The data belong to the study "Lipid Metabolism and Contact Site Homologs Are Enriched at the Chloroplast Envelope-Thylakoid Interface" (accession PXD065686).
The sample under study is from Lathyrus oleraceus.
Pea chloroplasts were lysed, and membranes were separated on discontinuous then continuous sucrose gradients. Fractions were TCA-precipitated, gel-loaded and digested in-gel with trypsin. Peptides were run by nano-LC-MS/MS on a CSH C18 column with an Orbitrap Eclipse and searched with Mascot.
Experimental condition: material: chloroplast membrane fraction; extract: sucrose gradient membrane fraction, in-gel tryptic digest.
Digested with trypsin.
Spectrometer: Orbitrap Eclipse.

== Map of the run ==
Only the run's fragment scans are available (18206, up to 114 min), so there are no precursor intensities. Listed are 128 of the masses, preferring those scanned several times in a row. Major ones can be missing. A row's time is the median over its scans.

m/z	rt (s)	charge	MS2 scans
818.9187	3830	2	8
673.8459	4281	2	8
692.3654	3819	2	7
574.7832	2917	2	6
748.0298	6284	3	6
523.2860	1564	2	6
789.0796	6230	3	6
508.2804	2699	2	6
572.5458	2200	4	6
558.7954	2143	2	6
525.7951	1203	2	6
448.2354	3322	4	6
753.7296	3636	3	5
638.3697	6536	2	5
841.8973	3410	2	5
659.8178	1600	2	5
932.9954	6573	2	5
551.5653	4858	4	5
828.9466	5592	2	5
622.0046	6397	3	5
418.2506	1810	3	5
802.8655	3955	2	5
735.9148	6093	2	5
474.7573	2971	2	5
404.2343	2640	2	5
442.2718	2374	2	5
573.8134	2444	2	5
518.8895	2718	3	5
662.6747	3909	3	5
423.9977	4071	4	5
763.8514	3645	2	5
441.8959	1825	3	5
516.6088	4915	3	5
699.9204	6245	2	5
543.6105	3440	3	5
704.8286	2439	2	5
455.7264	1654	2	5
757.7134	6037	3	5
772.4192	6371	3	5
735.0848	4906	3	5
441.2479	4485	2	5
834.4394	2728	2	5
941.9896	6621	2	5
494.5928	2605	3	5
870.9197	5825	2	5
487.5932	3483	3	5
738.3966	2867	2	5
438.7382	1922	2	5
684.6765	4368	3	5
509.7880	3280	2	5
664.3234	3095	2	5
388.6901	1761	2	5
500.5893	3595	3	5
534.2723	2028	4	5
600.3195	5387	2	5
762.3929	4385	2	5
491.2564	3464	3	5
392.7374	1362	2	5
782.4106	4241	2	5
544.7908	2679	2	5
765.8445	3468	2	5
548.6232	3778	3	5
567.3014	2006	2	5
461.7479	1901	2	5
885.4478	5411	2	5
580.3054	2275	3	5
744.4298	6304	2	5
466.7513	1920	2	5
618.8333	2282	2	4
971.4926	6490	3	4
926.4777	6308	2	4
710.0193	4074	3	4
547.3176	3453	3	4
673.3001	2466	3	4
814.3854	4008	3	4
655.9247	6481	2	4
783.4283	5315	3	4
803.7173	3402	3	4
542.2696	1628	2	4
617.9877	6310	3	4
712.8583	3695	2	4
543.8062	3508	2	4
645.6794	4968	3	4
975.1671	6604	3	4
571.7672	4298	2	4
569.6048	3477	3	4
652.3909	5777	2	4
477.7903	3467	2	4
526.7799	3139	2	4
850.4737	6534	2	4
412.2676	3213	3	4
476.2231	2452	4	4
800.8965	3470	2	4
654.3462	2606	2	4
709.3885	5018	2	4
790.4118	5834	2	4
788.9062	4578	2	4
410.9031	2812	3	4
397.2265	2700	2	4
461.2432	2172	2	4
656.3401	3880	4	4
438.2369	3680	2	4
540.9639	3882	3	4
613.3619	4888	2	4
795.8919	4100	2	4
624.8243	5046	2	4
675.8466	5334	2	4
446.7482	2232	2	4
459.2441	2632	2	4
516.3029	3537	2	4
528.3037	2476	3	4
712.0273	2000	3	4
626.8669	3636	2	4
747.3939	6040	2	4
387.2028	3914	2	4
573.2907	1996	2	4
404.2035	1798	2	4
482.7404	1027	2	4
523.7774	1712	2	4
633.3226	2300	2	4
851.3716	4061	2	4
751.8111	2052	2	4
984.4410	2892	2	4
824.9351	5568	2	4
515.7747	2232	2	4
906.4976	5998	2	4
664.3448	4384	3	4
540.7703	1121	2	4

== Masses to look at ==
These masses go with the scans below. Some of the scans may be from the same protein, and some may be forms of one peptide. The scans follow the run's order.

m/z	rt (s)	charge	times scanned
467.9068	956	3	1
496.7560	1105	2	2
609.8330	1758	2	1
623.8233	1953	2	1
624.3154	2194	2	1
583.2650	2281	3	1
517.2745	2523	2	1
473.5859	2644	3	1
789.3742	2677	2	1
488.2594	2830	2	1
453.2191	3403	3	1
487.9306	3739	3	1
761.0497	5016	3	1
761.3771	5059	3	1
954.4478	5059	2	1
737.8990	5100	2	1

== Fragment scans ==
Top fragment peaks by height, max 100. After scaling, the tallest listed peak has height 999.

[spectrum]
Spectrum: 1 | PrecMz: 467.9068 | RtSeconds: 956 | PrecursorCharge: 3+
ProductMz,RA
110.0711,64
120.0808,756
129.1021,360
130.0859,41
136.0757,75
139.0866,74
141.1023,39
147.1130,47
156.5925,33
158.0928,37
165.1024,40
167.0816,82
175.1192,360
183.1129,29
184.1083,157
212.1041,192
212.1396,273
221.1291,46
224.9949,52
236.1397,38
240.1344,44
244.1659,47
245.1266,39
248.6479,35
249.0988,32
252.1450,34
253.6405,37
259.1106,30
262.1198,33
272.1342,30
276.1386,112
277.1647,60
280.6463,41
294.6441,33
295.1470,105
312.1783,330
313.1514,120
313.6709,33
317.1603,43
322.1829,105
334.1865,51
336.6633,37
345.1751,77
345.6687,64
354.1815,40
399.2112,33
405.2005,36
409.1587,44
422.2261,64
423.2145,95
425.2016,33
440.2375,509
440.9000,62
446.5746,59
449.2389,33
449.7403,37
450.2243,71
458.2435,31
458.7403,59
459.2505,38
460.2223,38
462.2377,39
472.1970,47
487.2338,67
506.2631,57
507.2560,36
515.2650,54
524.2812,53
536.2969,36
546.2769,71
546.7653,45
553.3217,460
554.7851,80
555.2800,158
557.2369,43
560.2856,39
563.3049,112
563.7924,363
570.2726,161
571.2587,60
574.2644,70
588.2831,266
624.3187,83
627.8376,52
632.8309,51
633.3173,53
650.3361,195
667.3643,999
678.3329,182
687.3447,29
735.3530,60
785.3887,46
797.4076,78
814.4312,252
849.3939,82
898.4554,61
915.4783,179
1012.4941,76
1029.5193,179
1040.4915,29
Assignments: 667.3643 y5; 120.0808 imm. F; 440.2375 y3; 553.3217 y4; 563.7924 y9++; 175.1192 y1; 312.1783 y2; 212.1396 b2-CH4SO; 588.2831 b5; 814.4312 y6; 650.3361 y5-NH3; 212.1041 PN internal; 915.4783 y7; 1029.5193 y8; 570.2726 b5-H2O; 555.2800 y9-NH3++; 184.1083 PN-CO internal; 313.1514 PNT internal; 276.1386 b2; 423.2145 y3-NH3; 849.3939 b7; 554.7851 y9-H2O++; 797.4076 y6-NH3; 1012.4941 y8-NH3; 574.2644 PNTFN internal; 487.2338 b4; 110.0711 imm. H; 422.2261 y3-H2O; 898.4554 y7-NH3; 735.3530 b6; 277.1647 y4++; 571.2587 b5-NH3; 446.5746 p-CH4SO+++; 506.2631 y8-H2O++; 515.2650 y8++; 524.2812 b5-CH4SO; 627.8376 y10++; 334.1865 y5++; 560.2856 a5; 462.2377 p-NH3+++; 460.2223 PNTF internal; 158.0928 y1-NH3; 449.7403 y7-H2O++ 13C; 536.2969 y4-NH3; 449.2389 y7-H2O++; 156.5925 y2++; 425.2016 b7++; 262.1198 FN internal; 294.6441 b5++; 399.2112 y6-NH3++; 458.2435 y7++; 259.1106 b2-NH3; 687.3447 PNTFNL internal
Candidate sequences:
  M[+15.9949]KPNTFNLQHR | 99%
From: DNA gyrase subunit A, chloroplastic/mitochondrial (KIW84_061240, A0A9D4W3W8)

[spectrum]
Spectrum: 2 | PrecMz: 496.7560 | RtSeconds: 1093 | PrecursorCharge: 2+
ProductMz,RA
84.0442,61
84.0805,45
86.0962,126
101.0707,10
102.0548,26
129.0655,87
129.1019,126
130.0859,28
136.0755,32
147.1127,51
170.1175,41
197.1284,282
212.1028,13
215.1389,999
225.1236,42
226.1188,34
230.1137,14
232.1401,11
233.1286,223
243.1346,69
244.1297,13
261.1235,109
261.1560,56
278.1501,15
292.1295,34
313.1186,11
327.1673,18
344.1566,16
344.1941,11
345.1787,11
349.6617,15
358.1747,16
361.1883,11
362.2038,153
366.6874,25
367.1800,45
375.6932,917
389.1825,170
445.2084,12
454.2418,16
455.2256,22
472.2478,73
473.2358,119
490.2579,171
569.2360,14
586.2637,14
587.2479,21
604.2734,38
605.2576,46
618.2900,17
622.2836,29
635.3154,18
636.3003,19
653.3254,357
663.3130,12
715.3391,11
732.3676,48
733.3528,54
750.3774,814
Assignments: 215.1389 a2; 375.6932 y6++; 750.3774 y6; 653.3254 y5; 233.1286 PY-CO internal; 490.2579 y4; 389.1825 PYQ internal; 362.2038 y3; 129.1019 y1-H2O; 86.0962 imm. L/I; 473.2358 y4-NH3; 261.1235 PY internal; 472.2478 y4-H2O; 243.1346 b2; 84.0442 imm. E-H2O; 261.1560 y2; 733.3528 y6-NH3; 147.1127 y1; 84.0805 imm. K-NH3; 367.1800 y6-NH3++; 225.1236 b2-H2O; 604.2734 PYQTN internal; 292.1295 YQ internal; 136.0755 imm. Y; 130.0859 y1-NH3; 102.0548 a1; 366.6874 y6-H2O++; 636.3003 y5-NH3; 327.1673 y5++; 635.3154 y5-H2O; 344.1566 QTN internal; 230.1137 QT internal; 244.1297 y2-NH3; 212.1028 QT-H2O internal; 345.1787 y3-NH3; 715.3391 b6-NH3; 344.1941 y3-H2O; 101.0707 imm. Q
Candidate sequences:
  EIPYQTNK | 99%
From: DNA gyrase subunit A, chloroplastic/mitochondrial (KIW84_061240, A0A9D4W3W8)

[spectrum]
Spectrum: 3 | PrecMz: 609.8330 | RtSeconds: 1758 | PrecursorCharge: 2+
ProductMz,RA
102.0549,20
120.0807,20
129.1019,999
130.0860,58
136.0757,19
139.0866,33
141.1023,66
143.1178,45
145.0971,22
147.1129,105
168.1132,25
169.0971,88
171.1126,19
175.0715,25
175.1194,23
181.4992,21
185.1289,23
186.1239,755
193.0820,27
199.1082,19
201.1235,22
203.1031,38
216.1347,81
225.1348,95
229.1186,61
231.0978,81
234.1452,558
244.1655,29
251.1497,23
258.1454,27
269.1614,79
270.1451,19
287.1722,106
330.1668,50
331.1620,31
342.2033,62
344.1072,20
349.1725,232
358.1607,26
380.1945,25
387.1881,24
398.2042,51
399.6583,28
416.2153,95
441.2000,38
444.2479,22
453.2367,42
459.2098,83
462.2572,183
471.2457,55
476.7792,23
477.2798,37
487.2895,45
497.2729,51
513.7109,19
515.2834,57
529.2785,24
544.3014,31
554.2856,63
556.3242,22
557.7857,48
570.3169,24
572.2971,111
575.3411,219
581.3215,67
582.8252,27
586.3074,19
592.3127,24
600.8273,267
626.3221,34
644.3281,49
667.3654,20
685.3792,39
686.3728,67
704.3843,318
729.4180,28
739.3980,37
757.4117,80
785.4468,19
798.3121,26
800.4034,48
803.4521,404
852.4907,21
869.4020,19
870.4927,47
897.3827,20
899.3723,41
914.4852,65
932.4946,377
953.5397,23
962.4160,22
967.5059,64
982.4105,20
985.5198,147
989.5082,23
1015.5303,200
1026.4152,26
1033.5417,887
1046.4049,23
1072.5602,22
Assignments: 129.1019 y1-H2O; 1033.5417 y9; 186.1239 b2; 234.1452 y2; 803.4521 y7; 932.4946 y8; 704.3843 y6; 600.8273 p-H2O++; 349.1725 y3; 575.3411 y5; 1015.5303 y9-H2O; 462.2572 y4; 985.5198 b9; 287.1722 b3; 147.1129 y1; 416.2153 b4; 169.0971 b2-NH3; 459.2098 TEVE internal; 231.0978 TE internal; 216.1347 y2-H2O; 757.4117 b7; 269.1614 b3-H2O; 686.3728 y6-H2O; 581.3215 y10++; 914.4852 y8-H2O; 967.5059 b9-H2O; 342.2033 VEL internal; 229.1186 EV internal; 130.0860 y1-NH3; 515.2834 b5; 471.2457 EVEL internal; 398.2042 b4-H2O; 497.2729 b5-H2O; 330.1668 TEV internal; 644.3281 b6; 870.4927 b8; 487.2895 a5; 203.1031 TE-CO internal; 739.3980 b7-H2O; 626.3221 b6-H2O; 331.1620 y3-H2O; 729.4180 a7; 258.1454 b5++; 358.1607 EVE internal; 168.1132 b2-H2O; 201.1235 EV-CO internal; 444.2479 y4-H2O; 1072.5602 b10; 852.4907 b8-H2O; 102.0549 imm. E; 270.1451 b3-NH3; 785.4468 y7-H2O
Candidate sequences:
  GKTEVELLDSK | 99%
From: DNA gyrase subunit A, chloroplastic/mitochondrial (KIW84_061240, A0A9D4W3W8)

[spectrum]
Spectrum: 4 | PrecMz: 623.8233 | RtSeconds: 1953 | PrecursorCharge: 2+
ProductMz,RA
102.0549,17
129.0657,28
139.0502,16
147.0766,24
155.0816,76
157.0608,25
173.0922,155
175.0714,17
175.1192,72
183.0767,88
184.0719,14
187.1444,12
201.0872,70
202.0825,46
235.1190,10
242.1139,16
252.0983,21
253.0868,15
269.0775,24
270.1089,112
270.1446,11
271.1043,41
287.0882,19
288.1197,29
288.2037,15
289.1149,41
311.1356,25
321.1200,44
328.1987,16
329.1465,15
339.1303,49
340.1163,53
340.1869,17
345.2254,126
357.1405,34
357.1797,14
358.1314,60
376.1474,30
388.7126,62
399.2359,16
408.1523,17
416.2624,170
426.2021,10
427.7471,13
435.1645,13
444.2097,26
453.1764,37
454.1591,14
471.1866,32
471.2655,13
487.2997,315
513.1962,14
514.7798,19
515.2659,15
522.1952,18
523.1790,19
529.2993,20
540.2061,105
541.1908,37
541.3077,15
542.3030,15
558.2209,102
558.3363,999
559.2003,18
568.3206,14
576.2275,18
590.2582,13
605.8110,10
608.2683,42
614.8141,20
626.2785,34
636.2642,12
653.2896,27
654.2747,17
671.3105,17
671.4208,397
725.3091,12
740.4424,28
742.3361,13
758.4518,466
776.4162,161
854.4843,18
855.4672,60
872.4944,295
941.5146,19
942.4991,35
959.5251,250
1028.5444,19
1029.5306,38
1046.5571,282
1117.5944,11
Assignments: 558.3363 y6; 758.4518 y8; 671.4208 y7; 487.2997 y5; 872.4944 y9; 1046.5571 y11; 959.5251 y10; 416.2624 y4; 173.0922 a2; 345.2254 y3; 270.1089 b3-H2O; 558.2209 b6-H2O; 183.0767 b2-H2O; 175.1192 y1; 201.0872 b2; 855.4672 y9-NH3; 202.0825 SN internal; 289.1149 SSN internal; 271.1043 SSN-H2O internal; 1029.5306 y11-NH3; 942.4991 y10-NH3; 357.1405 b4-H2O; 471.1866 b5-H2O; 376.1474 SSNS internal; 288.1197 b3; 129.0657 AG internal; 740.4424 y8-H2O; 157.0608 SS-H2O internal; 147.0766 SS-CO internal; 614.8141 p-H2O++; 514.7798 y11-H2O++; 1028.5444 y11-H2O; 941.5146 y10-H2O; 854.4843 y9-H2O; 576.2275 b6; 559.2003 b6-NH3; 102.0549 a1; 175.0714 SS internal; 328.1987 y3-NH3; 399.2359 y4-NH3; 515.2659 y11-NH3++; 288.2037 y2; 541.3077 y6-NH3; 184.0719 SN-H2O internal; 427.7471 y9-H2O++; 742.3361 b8-H2O; 471.2655 y10-H2O++; 1117.5944 y12
Candidate sequences:
  EASSNSIAAAGLR | 99%
From: DNA gyrase subunit A, chloroplastic/mitochondrial (KIW84_061240, A0A9D4W3W8)

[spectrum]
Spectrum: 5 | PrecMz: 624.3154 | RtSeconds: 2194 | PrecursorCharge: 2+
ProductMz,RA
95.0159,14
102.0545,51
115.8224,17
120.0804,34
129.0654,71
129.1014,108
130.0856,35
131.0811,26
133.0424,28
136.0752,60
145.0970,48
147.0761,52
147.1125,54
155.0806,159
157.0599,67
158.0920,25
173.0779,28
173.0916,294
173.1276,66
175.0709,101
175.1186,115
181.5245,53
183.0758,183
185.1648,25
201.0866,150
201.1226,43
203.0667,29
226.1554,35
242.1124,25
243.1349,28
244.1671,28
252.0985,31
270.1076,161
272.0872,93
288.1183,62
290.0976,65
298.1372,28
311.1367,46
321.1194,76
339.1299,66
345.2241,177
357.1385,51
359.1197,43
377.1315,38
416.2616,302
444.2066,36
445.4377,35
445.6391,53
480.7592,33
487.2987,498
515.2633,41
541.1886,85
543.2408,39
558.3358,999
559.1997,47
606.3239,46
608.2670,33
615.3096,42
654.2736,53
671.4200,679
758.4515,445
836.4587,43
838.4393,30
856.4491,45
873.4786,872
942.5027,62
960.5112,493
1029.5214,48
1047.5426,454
Compared with scan 4, the neutral mass is about 0.98 Da heavier. Shared peaks include scan 4's b3, y1, y3, y4, y5, y6, y7 and y8. Moved by the same mass: that scan's y9 to 873.4786, y10 to 960.5112, y11 to 1047.5426.
Assignments: 558.3358 y6; 873.4786 y9; 671.4200 y7; 487.2987 y5; 960.5112 y10; 1047.5426 y11; 758.4515 y8; 416.2616 y4; 173.0916 a2; 183.0758 b2-H2O; 345.2241 y3; 270.1076 b3-H2O; 201.0866 b2; 175.1186 y1; 175.0709 SS internal; 272.0872 SSN[+0.9840]-H2O internal; 129.0654 AG internal; 157.0599 SS-H2O internal; 173.1276 SI-CO internal; 290.0976 SSN[+0.9840] internal; 942.5027 y10-H2O; 288.1183 b3; 147.0761 SS-CO internal; 102.0545 a1; 357.1385 b4-H2O; 559.1997 b6-H2O; 856.4491 y9-NH3; 201.1226 SI internal; 615.3096 p-H2O++; 377.1315 SSN[+0.9840]S internal; 480.7592 y10++; 203.0667 SN[+0.9840] internal; 158.0920 y1-NH3
Candidate sequences:
  EASSN[+0.9840]SIAAAGLR | 99%
From: DNA gyrase subunit A, chloroplastic/mitochondrial (KIW84_061240, A0A9D4W3W8)

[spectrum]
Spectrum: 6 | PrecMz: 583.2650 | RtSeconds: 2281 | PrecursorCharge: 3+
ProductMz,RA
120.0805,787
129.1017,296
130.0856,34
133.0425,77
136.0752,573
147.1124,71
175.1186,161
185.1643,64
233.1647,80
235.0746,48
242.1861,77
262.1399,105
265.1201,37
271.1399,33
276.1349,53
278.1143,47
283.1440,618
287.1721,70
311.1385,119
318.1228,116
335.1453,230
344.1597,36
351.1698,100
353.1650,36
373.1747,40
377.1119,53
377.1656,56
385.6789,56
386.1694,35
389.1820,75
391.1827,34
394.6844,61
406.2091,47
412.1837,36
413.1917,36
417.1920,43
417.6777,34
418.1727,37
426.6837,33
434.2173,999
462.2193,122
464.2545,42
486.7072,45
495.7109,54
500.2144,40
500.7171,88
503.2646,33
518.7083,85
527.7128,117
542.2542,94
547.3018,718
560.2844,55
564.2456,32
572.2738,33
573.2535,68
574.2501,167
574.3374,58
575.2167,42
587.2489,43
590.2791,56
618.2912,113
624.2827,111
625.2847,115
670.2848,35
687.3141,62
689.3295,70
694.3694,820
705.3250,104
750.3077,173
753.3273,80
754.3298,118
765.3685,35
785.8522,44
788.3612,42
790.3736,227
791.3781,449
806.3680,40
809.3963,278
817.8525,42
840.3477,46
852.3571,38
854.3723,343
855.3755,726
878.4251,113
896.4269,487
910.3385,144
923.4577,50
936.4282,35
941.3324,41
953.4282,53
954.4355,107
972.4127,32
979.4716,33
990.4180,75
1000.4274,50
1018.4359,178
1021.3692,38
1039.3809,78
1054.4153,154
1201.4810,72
Assignments: 434.2173 y3; 694.3694 y5; 120.0805 imm. F; 547.3018 y4; 896.4269 y7; 791.3781 y6-H2O; 809.3963 y6; 335.1453 y2; 175.1186 y1; 1054.4153 b9; 527.7128 b9++; 318.1228 y2-NH3; 618.2912 b5; 878.4251 y7-H2O; 705.3250 b6; 518.7083 b9-H2O++; 133.0425 imm. C(cam); 242.1861 b2; 990.4180 b9-CH4SO; 1201.4810 b10; 687.3141 b6-H2O; 276.1349 KM[+15.9949] internal; 377.1119 M[+15.9949]ND internal; 235.0746 SM[+15.9949] internal; 785.8522 y13-CH4SO++; 417.1920 y3-NH3; 817.8525 y13++; 788.3612 b7-CH4SO; 852.3571 b7; 418.1727 b7-NH3++; 353.1650 b6++; 344.1597 b6-H2O++; 417.6777 b7-H2O++; 503.2646 b4; 426.6837 b7++; 979.4716 y8-CH4SO
Candidate sequences:
  LKM[+15.9949]NDSM[+15.9949]SDFIVC[+57.0215]R | 99%
From: DNA gyrase subunit A, chloroplastic/mitochondrial (KIW84_061240, A0A9D4W3W8)
Likely interfering peptide: YNGVFQEC[+57.0215]C[+57.0215]QAEDK, charge 3, m/z 583.24; its peaks: 147.1124 y1; 262.1399 y2; 278.1143 b2; 391.1827 y3; 462.2193 y4; 590.2791 y5; 750.3077 y6; 910.3385 y7; 1039.3809 y8

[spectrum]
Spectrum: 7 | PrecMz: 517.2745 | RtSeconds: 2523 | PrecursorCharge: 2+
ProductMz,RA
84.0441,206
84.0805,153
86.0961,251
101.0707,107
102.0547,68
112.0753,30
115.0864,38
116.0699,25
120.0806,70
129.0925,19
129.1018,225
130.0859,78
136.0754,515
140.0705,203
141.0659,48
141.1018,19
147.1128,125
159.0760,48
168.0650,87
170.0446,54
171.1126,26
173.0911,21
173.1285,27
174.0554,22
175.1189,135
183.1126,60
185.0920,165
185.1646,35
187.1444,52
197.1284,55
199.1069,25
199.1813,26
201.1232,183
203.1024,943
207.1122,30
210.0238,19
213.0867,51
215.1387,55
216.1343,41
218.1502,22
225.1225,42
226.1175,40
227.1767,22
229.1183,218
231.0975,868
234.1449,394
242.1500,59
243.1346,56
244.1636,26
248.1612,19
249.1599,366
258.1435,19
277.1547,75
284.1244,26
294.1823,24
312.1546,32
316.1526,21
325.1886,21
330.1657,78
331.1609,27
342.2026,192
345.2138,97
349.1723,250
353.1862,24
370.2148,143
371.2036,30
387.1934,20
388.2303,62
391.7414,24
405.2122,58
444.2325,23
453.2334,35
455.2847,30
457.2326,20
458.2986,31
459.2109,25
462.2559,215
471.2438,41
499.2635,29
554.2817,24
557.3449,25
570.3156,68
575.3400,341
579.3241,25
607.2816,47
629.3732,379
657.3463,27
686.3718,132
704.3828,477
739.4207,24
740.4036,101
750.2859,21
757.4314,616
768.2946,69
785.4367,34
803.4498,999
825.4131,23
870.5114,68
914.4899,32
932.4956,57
Relative to scan 3, the neutral mass is about 185.12 Da lighter. Recurring here: that scan's y1, y2, y3, y4, y5, y6, y7 and y8. Shifted by that mass: scan 3's b4 to 231.0975 (b2 here), b5 to 330.1657 (b3 here), b6 to 459.2109 (b4 here).
Assignments: 803.4498 y7; 203.1024 a2; 231.0975 b2; 704.3828 y6; 234.1449 y2; 575.3400 y5; 86.0961 imm. L/I; 349.1723 y3; 129.1018 y1-H2O; 229.1183 EV internal; 462.2559 y4; 84.0441 imm. E-H2O; 342.2026 VEL internal; 201.1232 EV-CO internal; 84.0805 imm. K-NH3; 686.3718 y6-H2O; 147.1128 y1; 130.0859 y1-NH3; 330.1657 b3; 102.0547 imm. E; 932.4956 y8; 243.1346 EL internal; 215.1387 EL-CO internal; 213.0867 b2-H2O; 225.1225 EL-H2O internal; 216.1343 y2-H2O; 471.2438 EVEL internal; 785.4367 y7-H2O; 312.1546 b3-H2O; 914.4899 y8-H2O; 455.2847 VELL internal; 331.1609 y3-H2O; 199.1813 LL-CO internal; 459.2109 b4; 554.2817 b5-H2O; 227.1767 LL internal; 316.1526 LDS internal
Candidate sequences:
  TEVELLDSK | 99%
From: DNA gyrase subunit A, chloroplastic/mitochondrial (KIW84_061240, A0A9D4W3W8)
Likely interfering peptide: YLQLQNVR, charge 2, m/z 517.29; its peaks: 175.1189 y1; 277.1547 b2; 388.2303 y3; 405.2122 b3; 629.3732 y5; 757.4314 y6; 870.5114 y7

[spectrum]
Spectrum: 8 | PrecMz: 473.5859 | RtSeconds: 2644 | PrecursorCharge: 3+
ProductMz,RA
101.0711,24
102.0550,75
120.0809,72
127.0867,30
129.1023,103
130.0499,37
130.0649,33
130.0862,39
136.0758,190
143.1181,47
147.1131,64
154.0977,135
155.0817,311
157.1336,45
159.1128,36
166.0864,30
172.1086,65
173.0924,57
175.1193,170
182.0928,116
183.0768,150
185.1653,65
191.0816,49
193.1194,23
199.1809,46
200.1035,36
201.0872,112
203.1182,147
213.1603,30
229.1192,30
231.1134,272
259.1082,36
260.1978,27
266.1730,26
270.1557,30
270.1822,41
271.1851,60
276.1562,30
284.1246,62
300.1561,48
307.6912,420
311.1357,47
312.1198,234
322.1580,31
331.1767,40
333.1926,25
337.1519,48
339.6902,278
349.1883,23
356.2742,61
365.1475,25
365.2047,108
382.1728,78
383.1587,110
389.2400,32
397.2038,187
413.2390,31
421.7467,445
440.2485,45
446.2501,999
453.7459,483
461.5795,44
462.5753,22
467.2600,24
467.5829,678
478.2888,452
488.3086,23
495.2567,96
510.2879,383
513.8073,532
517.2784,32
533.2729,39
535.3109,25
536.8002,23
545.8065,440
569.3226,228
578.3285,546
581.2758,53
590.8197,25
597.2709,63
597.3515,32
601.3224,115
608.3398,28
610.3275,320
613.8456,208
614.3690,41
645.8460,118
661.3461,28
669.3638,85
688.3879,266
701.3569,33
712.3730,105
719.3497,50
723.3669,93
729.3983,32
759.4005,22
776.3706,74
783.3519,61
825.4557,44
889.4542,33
Assignments: 467.5829 p-H2O+++; 578.3285 y10-CH4SO++; 513.8073 y9-CH4SO++; 453.7459 y7++; 478.2888 y8-CH4SO++; 421.7467 y7-CH4SO++; 545.8065 y9++; 307.6912 y5-CH4SO++; 510.2879 y8++; 610.3275 y10++; 339.6902 y5++; 312.1198 b3-NH3; 613.8456 y11-CH4SO++; 397.2038 y6++; 175.1193 y1; 183.0768 b2-NH3; 645.8460 y11++; 182.0928 b2-H2O; 601.3224 y10-H2O++; 383.1587 b4-NH3; 365.2047 y6-CH4SO++; 495.2567 b5-H2O; 723.3669 b7-H2O; 382.1728 b4-H2O; 102.0550 imm. E; 776.3706 y6-NH3; 172.1086 a2; 311.1357 b3-H2O; 331.1767 y5-NH3++; 200.1035 b2; 889.4542 y7-NH3; 729.3983 y6-CH4SO; 413.2390 ALLD internal; 661.3461 y5-NH3; 608.3398 b6-H2O; 266.1730 y4++; 101.0711 a1; 536.8002 y9-H2O++
Candidate sequences:
  QAEALLDM[+15.9949]SLRR | 99%
From: DNA gyrase subunit A, chloroplastic/mitochondrial (KIW84_061240, A0A9D4W3W8)

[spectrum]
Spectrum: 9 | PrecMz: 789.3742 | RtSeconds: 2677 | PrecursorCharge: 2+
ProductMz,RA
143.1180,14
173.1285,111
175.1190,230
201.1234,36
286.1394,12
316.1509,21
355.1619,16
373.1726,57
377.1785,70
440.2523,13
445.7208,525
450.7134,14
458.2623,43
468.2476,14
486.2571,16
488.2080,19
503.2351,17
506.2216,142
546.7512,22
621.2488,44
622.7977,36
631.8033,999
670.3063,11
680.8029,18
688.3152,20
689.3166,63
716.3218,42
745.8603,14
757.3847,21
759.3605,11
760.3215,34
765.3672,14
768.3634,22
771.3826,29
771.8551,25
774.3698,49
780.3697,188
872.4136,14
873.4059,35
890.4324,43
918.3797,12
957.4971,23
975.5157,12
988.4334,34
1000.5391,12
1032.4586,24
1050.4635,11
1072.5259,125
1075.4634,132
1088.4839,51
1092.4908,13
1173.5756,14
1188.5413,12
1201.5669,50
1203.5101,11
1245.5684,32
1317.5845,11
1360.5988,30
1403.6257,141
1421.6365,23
Assignments: 631.8033 y11++; 445.7208 y7++; 175.1190 y1; 780.3697 p-H2O++; 506.2216 y4; 1403.6257 b13; 1075.4634 y9-NH3; 1072.5259 b10; 173.1285 a2; 377.1785 y3; 689.3166 y12++; 373.1726 b4; 1201.5669 b11; 621.2488 y5; 458.2623 a5; 890.4324 y7; 622.7977 y11-H2O++; 201.1234 b2; 873.4059 y7-NH3; 988.4334 y8-NH3; 760.3215 y6-NH3; 1245.5684 y11-NH3; 1360.5988 y12-NH3; 957.4971 b9; 546.7512 y9++; 316.1509 b3; 688.3152 b7; 488.2080 y4-H2O; 680.8029 y12-NH3++; 503.2351 y8++; 486.2571 b5; 355.1619 b4-H2O; 745.8603 y13++; 468.2476 b5-H2O; 1173.5756 a11; 1092.4908 y9; 1188.5413 y10-NH3; 286.1394 LDG internal; 670.3063 b7-H2O
Candidate sequences:
  SLDGISDIRDESDR | 99%
From: DNA gyrase subunit A, chloroplastic/mitochondrial (KIW84_061240, A0A9D4W3W8)

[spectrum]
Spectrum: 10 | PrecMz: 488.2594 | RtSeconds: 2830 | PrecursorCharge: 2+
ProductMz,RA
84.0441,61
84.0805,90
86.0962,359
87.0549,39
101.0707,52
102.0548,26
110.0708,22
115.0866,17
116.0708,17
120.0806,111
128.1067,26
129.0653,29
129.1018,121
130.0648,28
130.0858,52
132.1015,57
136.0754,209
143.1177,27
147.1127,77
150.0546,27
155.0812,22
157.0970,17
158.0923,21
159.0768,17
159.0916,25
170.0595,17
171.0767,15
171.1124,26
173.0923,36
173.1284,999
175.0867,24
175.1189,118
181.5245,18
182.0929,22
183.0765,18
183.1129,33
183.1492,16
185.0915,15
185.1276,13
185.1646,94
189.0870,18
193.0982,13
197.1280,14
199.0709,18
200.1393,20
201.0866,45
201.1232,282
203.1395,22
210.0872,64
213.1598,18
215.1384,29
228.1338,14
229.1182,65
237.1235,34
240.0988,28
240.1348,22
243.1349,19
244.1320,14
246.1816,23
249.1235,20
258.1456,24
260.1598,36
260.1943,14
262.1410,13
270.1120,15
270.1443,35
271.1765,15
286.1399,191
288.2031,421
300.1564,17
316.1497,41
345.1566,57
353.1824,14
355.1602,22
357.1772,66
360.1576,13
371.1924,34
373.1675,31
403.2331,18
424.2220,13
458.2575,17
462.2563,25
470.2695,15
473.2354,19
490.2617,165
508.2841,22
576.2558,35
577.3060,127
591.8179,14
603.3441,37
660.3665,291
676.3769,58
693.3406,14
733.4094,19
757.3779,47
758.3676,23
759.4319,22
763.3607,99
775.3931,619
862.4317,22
Against scan 9, the neutral mass is about 602.23 Da lighter. The peaks in common include scan 9's b2, b3, b4 and y1. Moved by the same mass: scan 9's y7 to 288.2031 (y2 here), y9 to 490.2617 (y4 here).
Assignments: 173.1284 a2; 775.3931 y7; 288.2031 y2; 86.0962 imm. L/I; 660.3665 y6; 201.1232 b2; 286.1399 LDG internal; 490.2617 y4; 175.1189 y1; 229.1182 LD internal; 757.3779 y7-H2O; 316.1497 b3; 603.3441 y5; 237.1235 y4-NH3++; 183.1129 b2-H2O; 373.1675 b4; 143.1177 GI-CO internal; 171.1124 GI internal; 258.1456 GIS internal; 758.3676 y7-NH3; 355.1602 b4-H2O; 240.1348 GIS-H2O internal; 158.0923 y1-NH3; 473.2354 y4-NH3; 403.2331 y3; 271.1765 y2-NH3
Candidate sequences:
  SLDGISDIR | 99%
From: DNA gyrase subunit A, chloroplastic/mitochondrial (KIW84_061240, A0A9D4W3W8)

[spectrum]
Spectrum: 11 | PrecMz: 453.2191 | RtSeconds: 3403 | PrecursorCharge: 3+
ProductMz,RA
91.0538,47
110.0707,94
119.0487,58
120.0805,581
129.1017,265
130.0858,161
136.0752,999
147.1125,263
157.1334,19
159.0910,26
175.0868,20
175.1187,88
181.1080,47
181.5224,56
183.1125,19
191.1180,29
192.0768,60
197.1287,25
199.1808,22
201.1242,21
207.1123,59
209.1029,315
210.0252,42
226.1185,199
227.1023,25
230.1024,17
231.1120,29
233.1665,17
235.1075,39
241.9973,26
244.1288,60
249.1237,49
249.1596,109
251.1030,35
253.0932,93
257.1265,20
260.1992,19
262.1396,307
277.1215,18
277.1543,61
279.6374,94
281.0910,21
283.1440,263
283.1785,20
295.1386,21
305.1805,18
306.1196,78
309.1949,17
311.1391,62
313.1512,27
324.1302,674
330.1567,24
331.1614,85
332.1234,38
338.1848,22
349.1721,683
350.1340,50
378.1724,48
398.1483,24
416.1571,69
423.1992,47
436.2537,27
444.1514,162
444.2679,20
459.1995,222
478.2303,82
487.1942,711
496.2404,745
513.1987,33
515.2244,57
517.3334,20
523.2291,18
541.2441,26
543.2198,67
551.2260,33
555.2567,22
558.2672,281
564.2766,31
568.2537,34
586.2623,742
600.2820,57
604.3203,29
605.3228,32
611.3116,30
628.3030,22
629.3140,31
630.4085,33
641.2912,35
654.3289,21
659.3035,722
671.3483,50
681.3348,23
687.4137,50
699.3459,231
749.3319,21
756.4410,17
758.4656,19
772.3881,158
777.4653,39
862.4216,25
Assignments: 136.0752 imm. Y; 496.2404 y4; 586.2623 b5; 659.3035 y5; 487.1942 b4; 349.1721 y3; 324.1302 b3; 120.0805 imm. F; 209.1029 b2; 262.1396 y2; 558.2672 a5; 129.1017 y1-H2O; 283.1440 YF-CO internal; 147.1125 y1; 699.3459 b6; 459.1995 a4; 130.0858 y1-NH3; 772.3881 y6; 249.1596 LY-CO internal; 110.0707 imm. H; 253.0932 HD internal; 331.1614 y3-H2O; 478.2303 y4-H2O; 306.1196 b3-H2O; 416.1571 HDY internal; 311.1391 YF internal; 277.1543 LY internal; 244.1288 y2-H2O; 207.1123 FS-CO internal; 515.2244 HDYV internal; 671.3483 a6; 350.1340 FSD internal; 181.1080 a2; 235.1075 FS internal; 332.1234 FSD-H2O internal; 641.2912 y5-H2O; 568.2537 b5-H2O; 513.1987 YFSD internal; 330.1567 y5++; 681.3348 b6-H2O; 175.0868 y3++
Candidate sequences:
  AHDYVLYFSDK | 99%
From: DNA gyrase subunit A, chloroplastic/mitochondrial (KIW84_061240, A0A9D4W3W8)

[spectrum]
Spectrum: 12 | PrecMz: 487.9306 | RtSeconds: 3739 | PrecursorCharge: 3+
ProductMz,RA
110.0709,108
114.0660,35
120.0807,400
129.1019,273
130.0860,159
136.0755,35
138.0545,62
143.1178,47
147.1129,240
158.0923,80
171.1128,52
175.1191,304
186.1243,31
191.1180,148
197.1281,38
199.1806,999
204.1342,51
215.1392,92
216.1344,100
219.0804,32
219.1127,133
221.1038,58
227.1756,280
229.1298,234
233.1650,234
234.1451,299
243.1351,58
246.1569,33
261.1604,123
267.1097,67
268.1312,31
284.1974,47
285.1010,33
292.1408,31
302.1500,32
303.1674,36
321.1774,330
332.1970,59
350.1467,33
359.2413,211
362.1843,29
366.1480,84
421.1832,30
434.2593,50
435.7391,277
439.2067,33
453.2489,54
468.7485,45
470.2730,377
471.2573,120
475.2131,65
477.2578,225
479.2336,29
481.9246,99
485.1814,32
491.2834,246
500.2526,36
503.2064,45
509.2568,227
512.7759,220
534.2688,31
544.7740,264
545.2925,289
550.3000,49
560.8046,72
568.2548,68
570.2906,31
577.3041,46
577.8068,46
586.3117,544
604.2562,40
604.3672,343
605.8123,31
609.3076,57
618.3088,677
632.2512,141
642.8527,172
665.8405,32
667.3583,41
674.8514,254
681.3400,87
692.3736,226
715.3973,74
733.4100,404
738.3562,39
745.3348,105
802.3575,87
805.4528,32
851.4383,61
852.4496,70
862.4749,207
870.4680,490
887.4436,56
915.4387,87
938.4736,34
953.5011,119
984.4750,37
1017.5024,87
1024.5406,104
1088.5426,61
Assignments: 199.1806 a2; 618.3088 y11++; 586.3117 y11-CH4SO++; 870.4680 y8; 733.4100 y7; 120.0807 imm. F; 604.3672 y6; 321.1774 y3; 234.1451 y2; 227.1756 b2; 435.7391 y8++; 129.1019 y1-H2O; 544.7740 y10++; 674.8514 y12++; 491.2834 y5; 147.1129 y1; 233.1650 LF-CO internal; 509.2568 y9++; 477.2578 y9-CH4SO++; 512.7759 y10-CH4SO++; 642.8527 y12-CH4SO++; 130.0860 y1-NH3; 191.1180 FA-CO internal; 219.1127 FA internal; 261.1604 LF internal; 953.5011 b8-H2O; 110.0709 imm. H; 1024.5406 y10-CH4SO; 216.1344 y2-H2O; 481.9246 p-H2O+++; 215.1392 EL-CO internal; 1017.5024 y9; 366.1480 FAM[+15.9949] internal; 715.3973 y7-H2O; 267.1097 HE internal; 1088.5426 y10; 332.1970 LFA internal; 243.1351 EL internal; 609.3076 y11-H2O++; 171.1128 LG internal; 434.2593 y4; 143.1178 LG-CO internal; 284.1974 LGL internal; 503.2064 FAM[+15.9949]H internal; 500.2526 y9-H2O++; 303.1674 y3-H2O; 285.1010 M[+15.9949]H internal; 485.1814 AM[+15.9949]HE internal; 665.8405 y12-H2O++; 219.0804 AM[+15.9949] internal; 479.2336 LFAM[+15.9949] internal
Candidate sequences:
  ILFAM[+15.9949]HELGLSSK | 99%
From: DNA gyrase subunit A, chloroplastic/mitochondrial (KIW84_061240, A0A9D4W3W8)

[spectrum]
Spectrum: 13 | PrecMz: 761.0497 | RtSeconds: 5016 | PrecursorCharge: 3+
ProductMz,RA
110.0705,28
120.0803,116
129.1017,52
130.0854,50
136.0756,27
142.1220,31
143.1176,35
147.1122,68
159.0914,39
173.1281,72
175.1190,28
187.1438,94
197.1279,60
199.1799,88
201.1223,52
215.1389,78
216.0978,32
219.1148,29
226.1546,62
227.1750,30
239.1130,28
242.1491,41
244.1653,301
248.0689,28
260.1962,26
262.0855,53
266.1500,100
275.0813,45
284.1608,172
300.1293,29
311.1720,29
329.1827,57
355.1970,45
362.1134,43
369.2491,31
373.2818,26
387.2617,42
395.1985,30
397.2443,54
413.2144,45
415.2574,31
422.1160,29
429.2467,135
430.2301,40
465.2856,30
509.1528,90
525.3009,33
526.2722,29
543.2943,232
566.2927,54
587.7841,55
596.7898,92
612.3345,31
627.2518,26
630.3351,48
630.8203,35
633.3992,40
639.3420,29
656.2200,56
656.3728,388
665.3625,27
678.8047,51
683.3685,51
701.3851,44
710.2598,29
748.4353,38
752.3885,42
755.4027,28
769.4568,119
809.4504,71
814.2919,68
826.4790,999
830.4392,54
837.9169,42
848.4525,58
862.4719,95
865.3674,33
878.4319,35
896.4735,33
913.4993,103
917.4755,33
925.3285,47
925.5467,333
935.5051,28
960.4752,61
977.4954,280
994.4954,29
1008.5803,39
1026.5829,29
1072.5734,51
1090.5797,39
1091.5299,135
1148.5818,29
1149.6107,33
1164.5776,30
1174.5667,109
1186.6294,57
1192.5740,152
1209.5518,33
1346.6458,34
Assignments: 826.4790 y8; 656.3728 y6; 925.5467 y9; 244.1653 y2; 543.2943 y5; 284.1608 b3-H2O; 429.2467 y4; 769.4568 y7; 120.0803 imm. F; 187.1438 a2; 199.1799 IL-CO internal; 215.1389 b2; 173.1281 SL-CO internal; 809.4504 y8-NH3; 147.1122 y1; 226.1546 y2-H2O; 197.1279 b2-H2O; 848.4525 b8; 329.1827 SLQ internal; 1186.6294 y11; 830.4392 b8-H2O; 397.2443 b4-H2O; 262.0855 NM[+15.9949] internal; 201.1223 SL internal; 129.1017 y1-H2O; 683.3685 b7-H2O; 1072.5734 y10; 130.0854 y1-NH3; 630.3351 b6; 413.2144 LNGQ internal; 275.0813 C[+57.0215]N internal; 355.1970 y3-NH3; 701.3851 b7; 362.1134 SC[+57.0215]N internal; 387.2617 a4; 242.1491 LQ internal; 430.2301 TSLQ internal; 1008.5803 y10-CH4SO; 1346.6458 y12; 525.3009 b5-H2O; 1209.5518 b11; 917.4755 b9-H2O; 216.0978 QS internal; 415.2574 b4; 612.3345 b6-H2O; 227.1750 IL internal; 639.3420 y6-NH3; 422.1160 C[+57.0215]NM[+15.9949] internal; 219.1148 AF internal; 526.2722 y5-NH3; 311.1720 SLQ-H2O internal; 300.1293 NGQ internal; 248.0689 SC[+57.0215] internal
Candidate sequences:
  LTSLQSAFSC[+57.0215]NM[+15.9949]VGILNGQPK | 99%
From: DNA gyrase subunit A, chloroplastic/mitochondrial (KIW84_061240, A0A9D4W3W8)

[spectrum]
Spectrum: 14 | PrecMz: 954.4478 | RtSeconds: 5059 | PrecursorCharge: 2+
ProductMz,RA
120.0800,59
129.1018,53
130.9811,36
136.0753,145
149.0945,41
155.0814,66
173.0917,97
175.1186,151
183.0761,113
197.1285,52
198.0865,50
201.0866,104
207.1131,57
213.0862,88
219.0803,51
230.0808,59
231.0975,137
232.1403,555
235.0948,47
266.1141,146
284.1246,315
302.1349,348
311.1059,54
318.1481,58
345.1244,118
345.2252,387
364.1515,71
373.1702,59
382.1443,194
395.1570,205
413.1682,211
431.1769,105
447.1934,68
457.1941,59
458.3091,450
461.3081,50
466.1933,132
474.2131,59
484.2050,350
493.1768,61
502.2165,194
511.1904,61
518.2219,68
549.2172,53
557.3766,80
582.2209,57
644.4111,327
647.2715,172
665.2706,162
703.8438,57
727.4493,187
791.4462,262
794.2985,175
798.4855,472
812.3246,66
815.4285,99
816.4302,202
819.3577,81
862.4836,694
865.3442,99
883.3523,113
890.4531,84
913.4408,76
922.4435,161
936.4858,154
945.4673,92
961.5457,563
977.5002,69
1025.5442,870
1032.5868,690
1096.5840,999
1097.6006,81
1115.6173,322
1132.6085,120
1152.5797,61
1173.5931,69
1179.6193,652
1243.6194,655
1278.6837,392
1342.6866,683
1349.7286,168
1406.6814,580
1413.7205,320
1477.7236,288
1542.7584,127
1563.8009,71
Assignments: 1096.5840 y10; 1025.5442 y9; 862.4836 y8; 1032.5868 y10-CH4SO; 1342.6866 y12-CH4SO; 1243.6194 y11; 1179.6193 y11-CH4SO; 1406.6814 y12; 961.5457 y9-CH4SO; 232.1403 y2; 798.4855 y8-CH4SO; 458.3091 y4; 345.2252 y3; 484.2050 b5-H2O; 302.1349 b3; 644.4111 y6; 1413.7205 y13-CH4SO; 284.1246 b3-H2O; 1477.7236 y13; 791.4462 y7; 413.1682 b4-H2O; 502.2165 b5; 382.1443 AYM[+15.9949] internal; 727.4493 y7-CH4SO; 794.2985 b7-H2O; 647.2715 b6-H2O; 922.4435 p-CH4SO++; 175.1186 y1; 136.0753 imm. Y; 231.0975 TE internal; 1542.7584 y14-CH4SO; 883.3523 b8; 183.0761 b2-H2O; 431.1769 b4; 201.0866 b2; 865.3442 b8-H2O; 173.0917 a2; 213.0862 TE-H2O internal; 819.3577 b8-CH4SO; 557.3766 y5; 364.1515 EAY internal; 373.1702 ATEA internal; 703.8438 y12++; 311.1059 YM[+15.9949] internal; 219.0803 M[+15.9949]A internal
Candidate sequences:
  EATEAYM[+15.9949]AYAM[+15.9949]SVLLGR | 99%
From: DNA gyrase subunit A, chloroplastic/mitochondrial (KIW84_061240, A0A9D4W3W8)

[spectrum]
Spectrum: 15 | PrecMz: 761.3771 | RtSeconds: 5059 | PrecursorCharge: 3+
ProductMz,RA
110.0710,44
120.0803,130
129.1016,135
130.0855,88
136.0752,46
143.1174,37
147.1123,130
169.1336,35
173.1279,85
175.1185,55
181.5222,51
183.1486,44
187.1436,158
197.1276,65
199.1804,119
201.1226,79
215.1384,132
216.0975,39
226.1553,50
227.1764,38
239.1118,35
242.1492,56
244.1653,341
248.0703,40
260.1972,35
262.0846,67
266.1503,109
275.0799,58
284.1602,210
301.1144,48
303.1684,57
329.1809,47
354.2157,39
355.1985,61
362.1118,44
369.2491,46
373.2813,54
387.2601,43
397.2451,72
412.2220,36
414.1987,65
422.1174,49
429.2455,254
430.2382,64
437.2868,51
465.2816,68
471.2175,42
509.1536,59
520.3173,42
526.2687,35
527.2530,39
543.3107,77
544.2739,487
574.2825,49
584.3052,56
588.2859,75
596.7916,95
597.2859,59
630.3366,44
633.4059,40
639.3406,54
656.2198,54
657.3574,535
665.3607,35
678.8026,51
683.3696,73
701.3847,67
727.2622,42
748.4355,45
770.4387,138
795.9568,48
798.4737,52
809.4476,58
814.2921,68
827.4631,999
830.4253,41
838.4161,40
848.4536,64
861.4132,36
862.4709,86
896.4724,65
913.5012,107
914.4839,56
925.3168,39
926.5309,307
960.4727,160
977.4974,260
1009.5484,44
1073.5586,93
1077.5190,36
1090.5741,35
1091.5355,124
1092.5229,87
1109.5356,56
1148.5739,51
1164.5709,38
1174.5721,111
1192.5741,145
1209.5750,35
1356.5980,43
Compared with scan 13, this peptide measures about 0.98 Da heavier. Shared peaks include scan 13's b2, b6, b7, b8, b11, y1, y2 and y4. Shifted by that mass: scan 13's y5 to 544.2739, y6 to 657.3574, y7 to 770.4387, y8 to 827.4631, y9 to 926.5309.
Assignments: 827.4631 y8; 657.3574 y6; 544.2739 y5; 244.1653 y2; 926.5309 y9; 429.2455 y4; 284.1602 b3-H2O; 187.1436 a2; 770.4387 y7; 129.1016 y1-H2O; 215.1384 b2; 147.1123 y1; 120.0803 imm. F; 199.1804 IL-CO internal; 1073.5586 y10; 130.0855 y1-NH3; 173.1279 SL-CO internal; 201.1226 SL internal; 543.3107 b5; 683.3696 b7-H2O; 397.2451 b4-H2O; 262.0846 NM[+15.9949] internal; 701.3847 b7; 197.1276 b2-H2O; 414.1987 LN[+0.9840]GQ internal; 848.4536 b8; 355.1985 y3-NH3; 275.0799 C[+57.0215]N internal; 242.1492 LQ internal; 226.1553 y2-H2O; 422.1174 C[+57.0215]NM[+15.9949] internal; 301.1144 N[+0.9840]GQ internal; 329.1809 y6++; 362.1118 SC[+57.0215]N internal; 630.3366 b6; 1356.5980 b12; 830.4253 b8-H2O; 248.0703 SC[+57.0215] internal; 527.2530 y5-NH3; 216.0975 QS internal; 354.2157 y3-H2O; 227.1764 IL internal; 412.2220 y4-NH3; 861.4132 y16-H2O++; 1077.5190 b10-H2O; 1209.5750 b11
Candidate sequences:
  LTSLQSAFSC[+57.0215]NM[+15.9949]VGILN[+0.9840]GQPK | 99%
From: DNA gyrase subunit A, chloroplastic/mitochondrial (KIW84_061240, A0A9D4W3W8)

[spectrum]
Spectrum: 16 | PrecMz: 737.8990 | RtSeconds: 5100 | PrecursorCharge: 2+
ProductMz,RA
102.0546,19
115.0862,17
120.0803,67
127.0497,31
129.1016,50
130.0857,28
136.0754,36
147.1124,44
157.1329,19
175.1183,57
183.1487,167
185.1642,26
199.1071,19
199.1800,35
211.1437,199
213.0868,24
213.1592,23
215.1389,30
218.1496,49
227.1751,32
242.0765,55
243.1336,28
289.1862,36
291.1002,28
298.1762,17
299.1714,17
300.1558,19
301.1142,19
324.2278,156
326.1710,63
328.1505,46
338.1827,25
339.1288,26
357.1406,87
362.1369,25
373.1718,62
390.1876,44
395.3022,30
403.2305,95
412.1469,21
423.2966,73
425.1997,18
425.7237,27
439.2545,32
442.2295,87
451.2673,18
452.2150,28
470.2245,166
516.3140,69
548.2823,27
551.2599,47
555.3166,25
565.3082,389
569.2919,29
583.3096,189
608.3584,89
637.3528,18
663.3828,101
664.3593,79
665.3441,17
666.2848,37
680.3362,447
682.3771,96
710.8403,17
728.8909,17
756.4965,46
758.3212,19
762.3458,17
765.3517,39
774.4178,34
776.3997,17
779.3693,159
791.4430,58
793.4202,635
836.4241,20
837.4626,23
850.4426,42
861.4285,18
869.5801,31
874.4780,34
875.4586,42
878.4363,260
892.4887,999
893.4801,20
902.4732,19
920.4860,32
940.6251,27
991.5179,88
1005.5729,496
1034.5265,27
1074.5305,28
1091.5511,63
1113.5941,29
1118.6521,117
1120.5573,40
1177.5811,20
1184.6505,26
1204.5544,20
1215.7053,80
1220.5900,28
Assignments: 892.4887 y7; 793.4202 y6; 1005.5729 y8; 680.3362 y5; 565.3082 y4; 211.1437 PL internal; 583.3096 b6; 183.1487 PL-CO internal; 470.2245 b5; 324.2278 PLI internal; 1118.6521 y9; 682.3771 b7; 608.3584 y10++; 442.2295 a5; 357.1406 b4; 1215.7053 y10; 423.2966 PLIV internal; 326.1710 DPL internal; 175.1183 y1; 242.0765 b3-H2O; 875.4586 y7-NH3; 136.0754 imm. Y; 199.1800 LI-CO internal; 227.1751 LI internal; 439.2545 DPLI internal; 127.0497 b2-H2O; 452.2150 b5-H2O; 548.2823 y4-NH3; 185.1642 IV-CO internal; 339.1288 b4-H2O; 555.3166 a6; 338.1827 y2; 213.0868 DP internal; 213.1592 IV internal; 451.2673 y3; 776.3997 y6-NH3; 728.8909 p-H2O++
Candidate sequences:
  GSDPLIVLN[+0.9840]NLYR | 98%
From: DNA gyrase subunit A, chloroplastic/mitochondrial (KIW84_061240, A0A9D4W3W8)

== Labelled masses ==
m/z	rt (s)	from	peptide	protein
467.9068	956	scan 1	M[+15.9949]KPNTFNLQHR	DNA gyrase subunit A, chloroplastic/mitochondrial (A0A9D4W3W8)
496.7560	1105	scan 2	EIPYQTNK	DNA gyrase subunit A, chloroplastic/mitochondrial (A0A9D4W3W8)
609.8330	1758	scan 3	GKTEVELLDSK	DNA gyrase subunit A, chloroplastic/mitochondrial (A0A9D4W3W8)
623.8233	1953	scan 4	EASSNSIAAAGLR	DNA gyrase subunit A, chloroplastic/mitochondrial (A0A9D4W3W8)
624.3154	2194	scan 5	EASSN[+0.9840]SIAAAGLR	DNA gyrase subunit A, chloroplastic/mitochondrial (A0A9D4W3W8)
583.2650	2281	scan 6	LKM[+15.9949]NDSM[+15.9949]SDFIVC[+57.0215]R	DNA gyrase subunit A, chloroplastic/mitochondrial (A0A9D4W3W8)
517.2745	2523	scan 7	TEVELLDSK	DNA gyrase subunit A, chloroplastic/mitochondrial (A0A9D4W3W8)
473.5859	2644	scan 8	QAEALLDM[+15.9949]SLRR	DNA gyrase subunit A, chloroplastic/mitochondrial (A0A9D4W3W8)
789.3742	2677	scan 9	SLDGISDIRDESDR	DNA gyrase subunit A, chloroplastic/mitochondrial (A0A9D4W3W8)
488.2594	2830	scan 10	SLDGISDIR	DNA gyrase subunit A, chloroplastic/mitochondrial (A0A9D4W3W8)
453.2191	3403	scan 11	AHDYVLYFSDK	DNA gyrase subunit A, chloroplastic/mitochondrial (A0A9D4W3W8)
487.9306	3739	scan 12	ILFAM[+15.9949]HELGLSSK	DNA gyrase subunit A, chloroplastic/mitochondrial (A0A9D4W3W8)
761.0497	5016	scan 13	LTSLQSAFSC[+57.0215]NM[+15.9949]VGILNGQPK	DNA gyrase subunit A, chloroplastic/mitochondrial (A0A9D4W3W8)
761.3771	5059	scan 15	LTSLQSAFSC[+57.0215]NM[+15.9949]VGILN[+0.9840]GQPK	DNA gyrase subunit A, chloroplastic/mitochondrial (A0A9D4W3W8)
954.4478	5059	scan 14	EATEAYM[+15.9949]AYAM[+15.9949]SVLLGR	DNA gyrase subunit A, chloroplastic/mitochondrial (A0A9D4W3W8)
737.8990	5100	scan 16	GSDPLIVLN[+0.9840]NLYR	DNA gyrase subunit A, chloroplastic/mitochondrial (A0A9D4W3W8)

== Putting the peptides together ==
- Scans 1, 2, 3, 4, 5, 6, 7, 8, 9, 10, 11, 12, 13, 14, 15 and 16: 14 peptides of DNA gyrase subunit A, chloroplastic/mitochondrial (KIW84_061240, A0A9D4W3W8). These scans cover residues 106-122, 138-150, 335-345, 355-362, 377-390, 402-435, 491-503, 512-523, 611-621 and 631-655 of its 942 residues.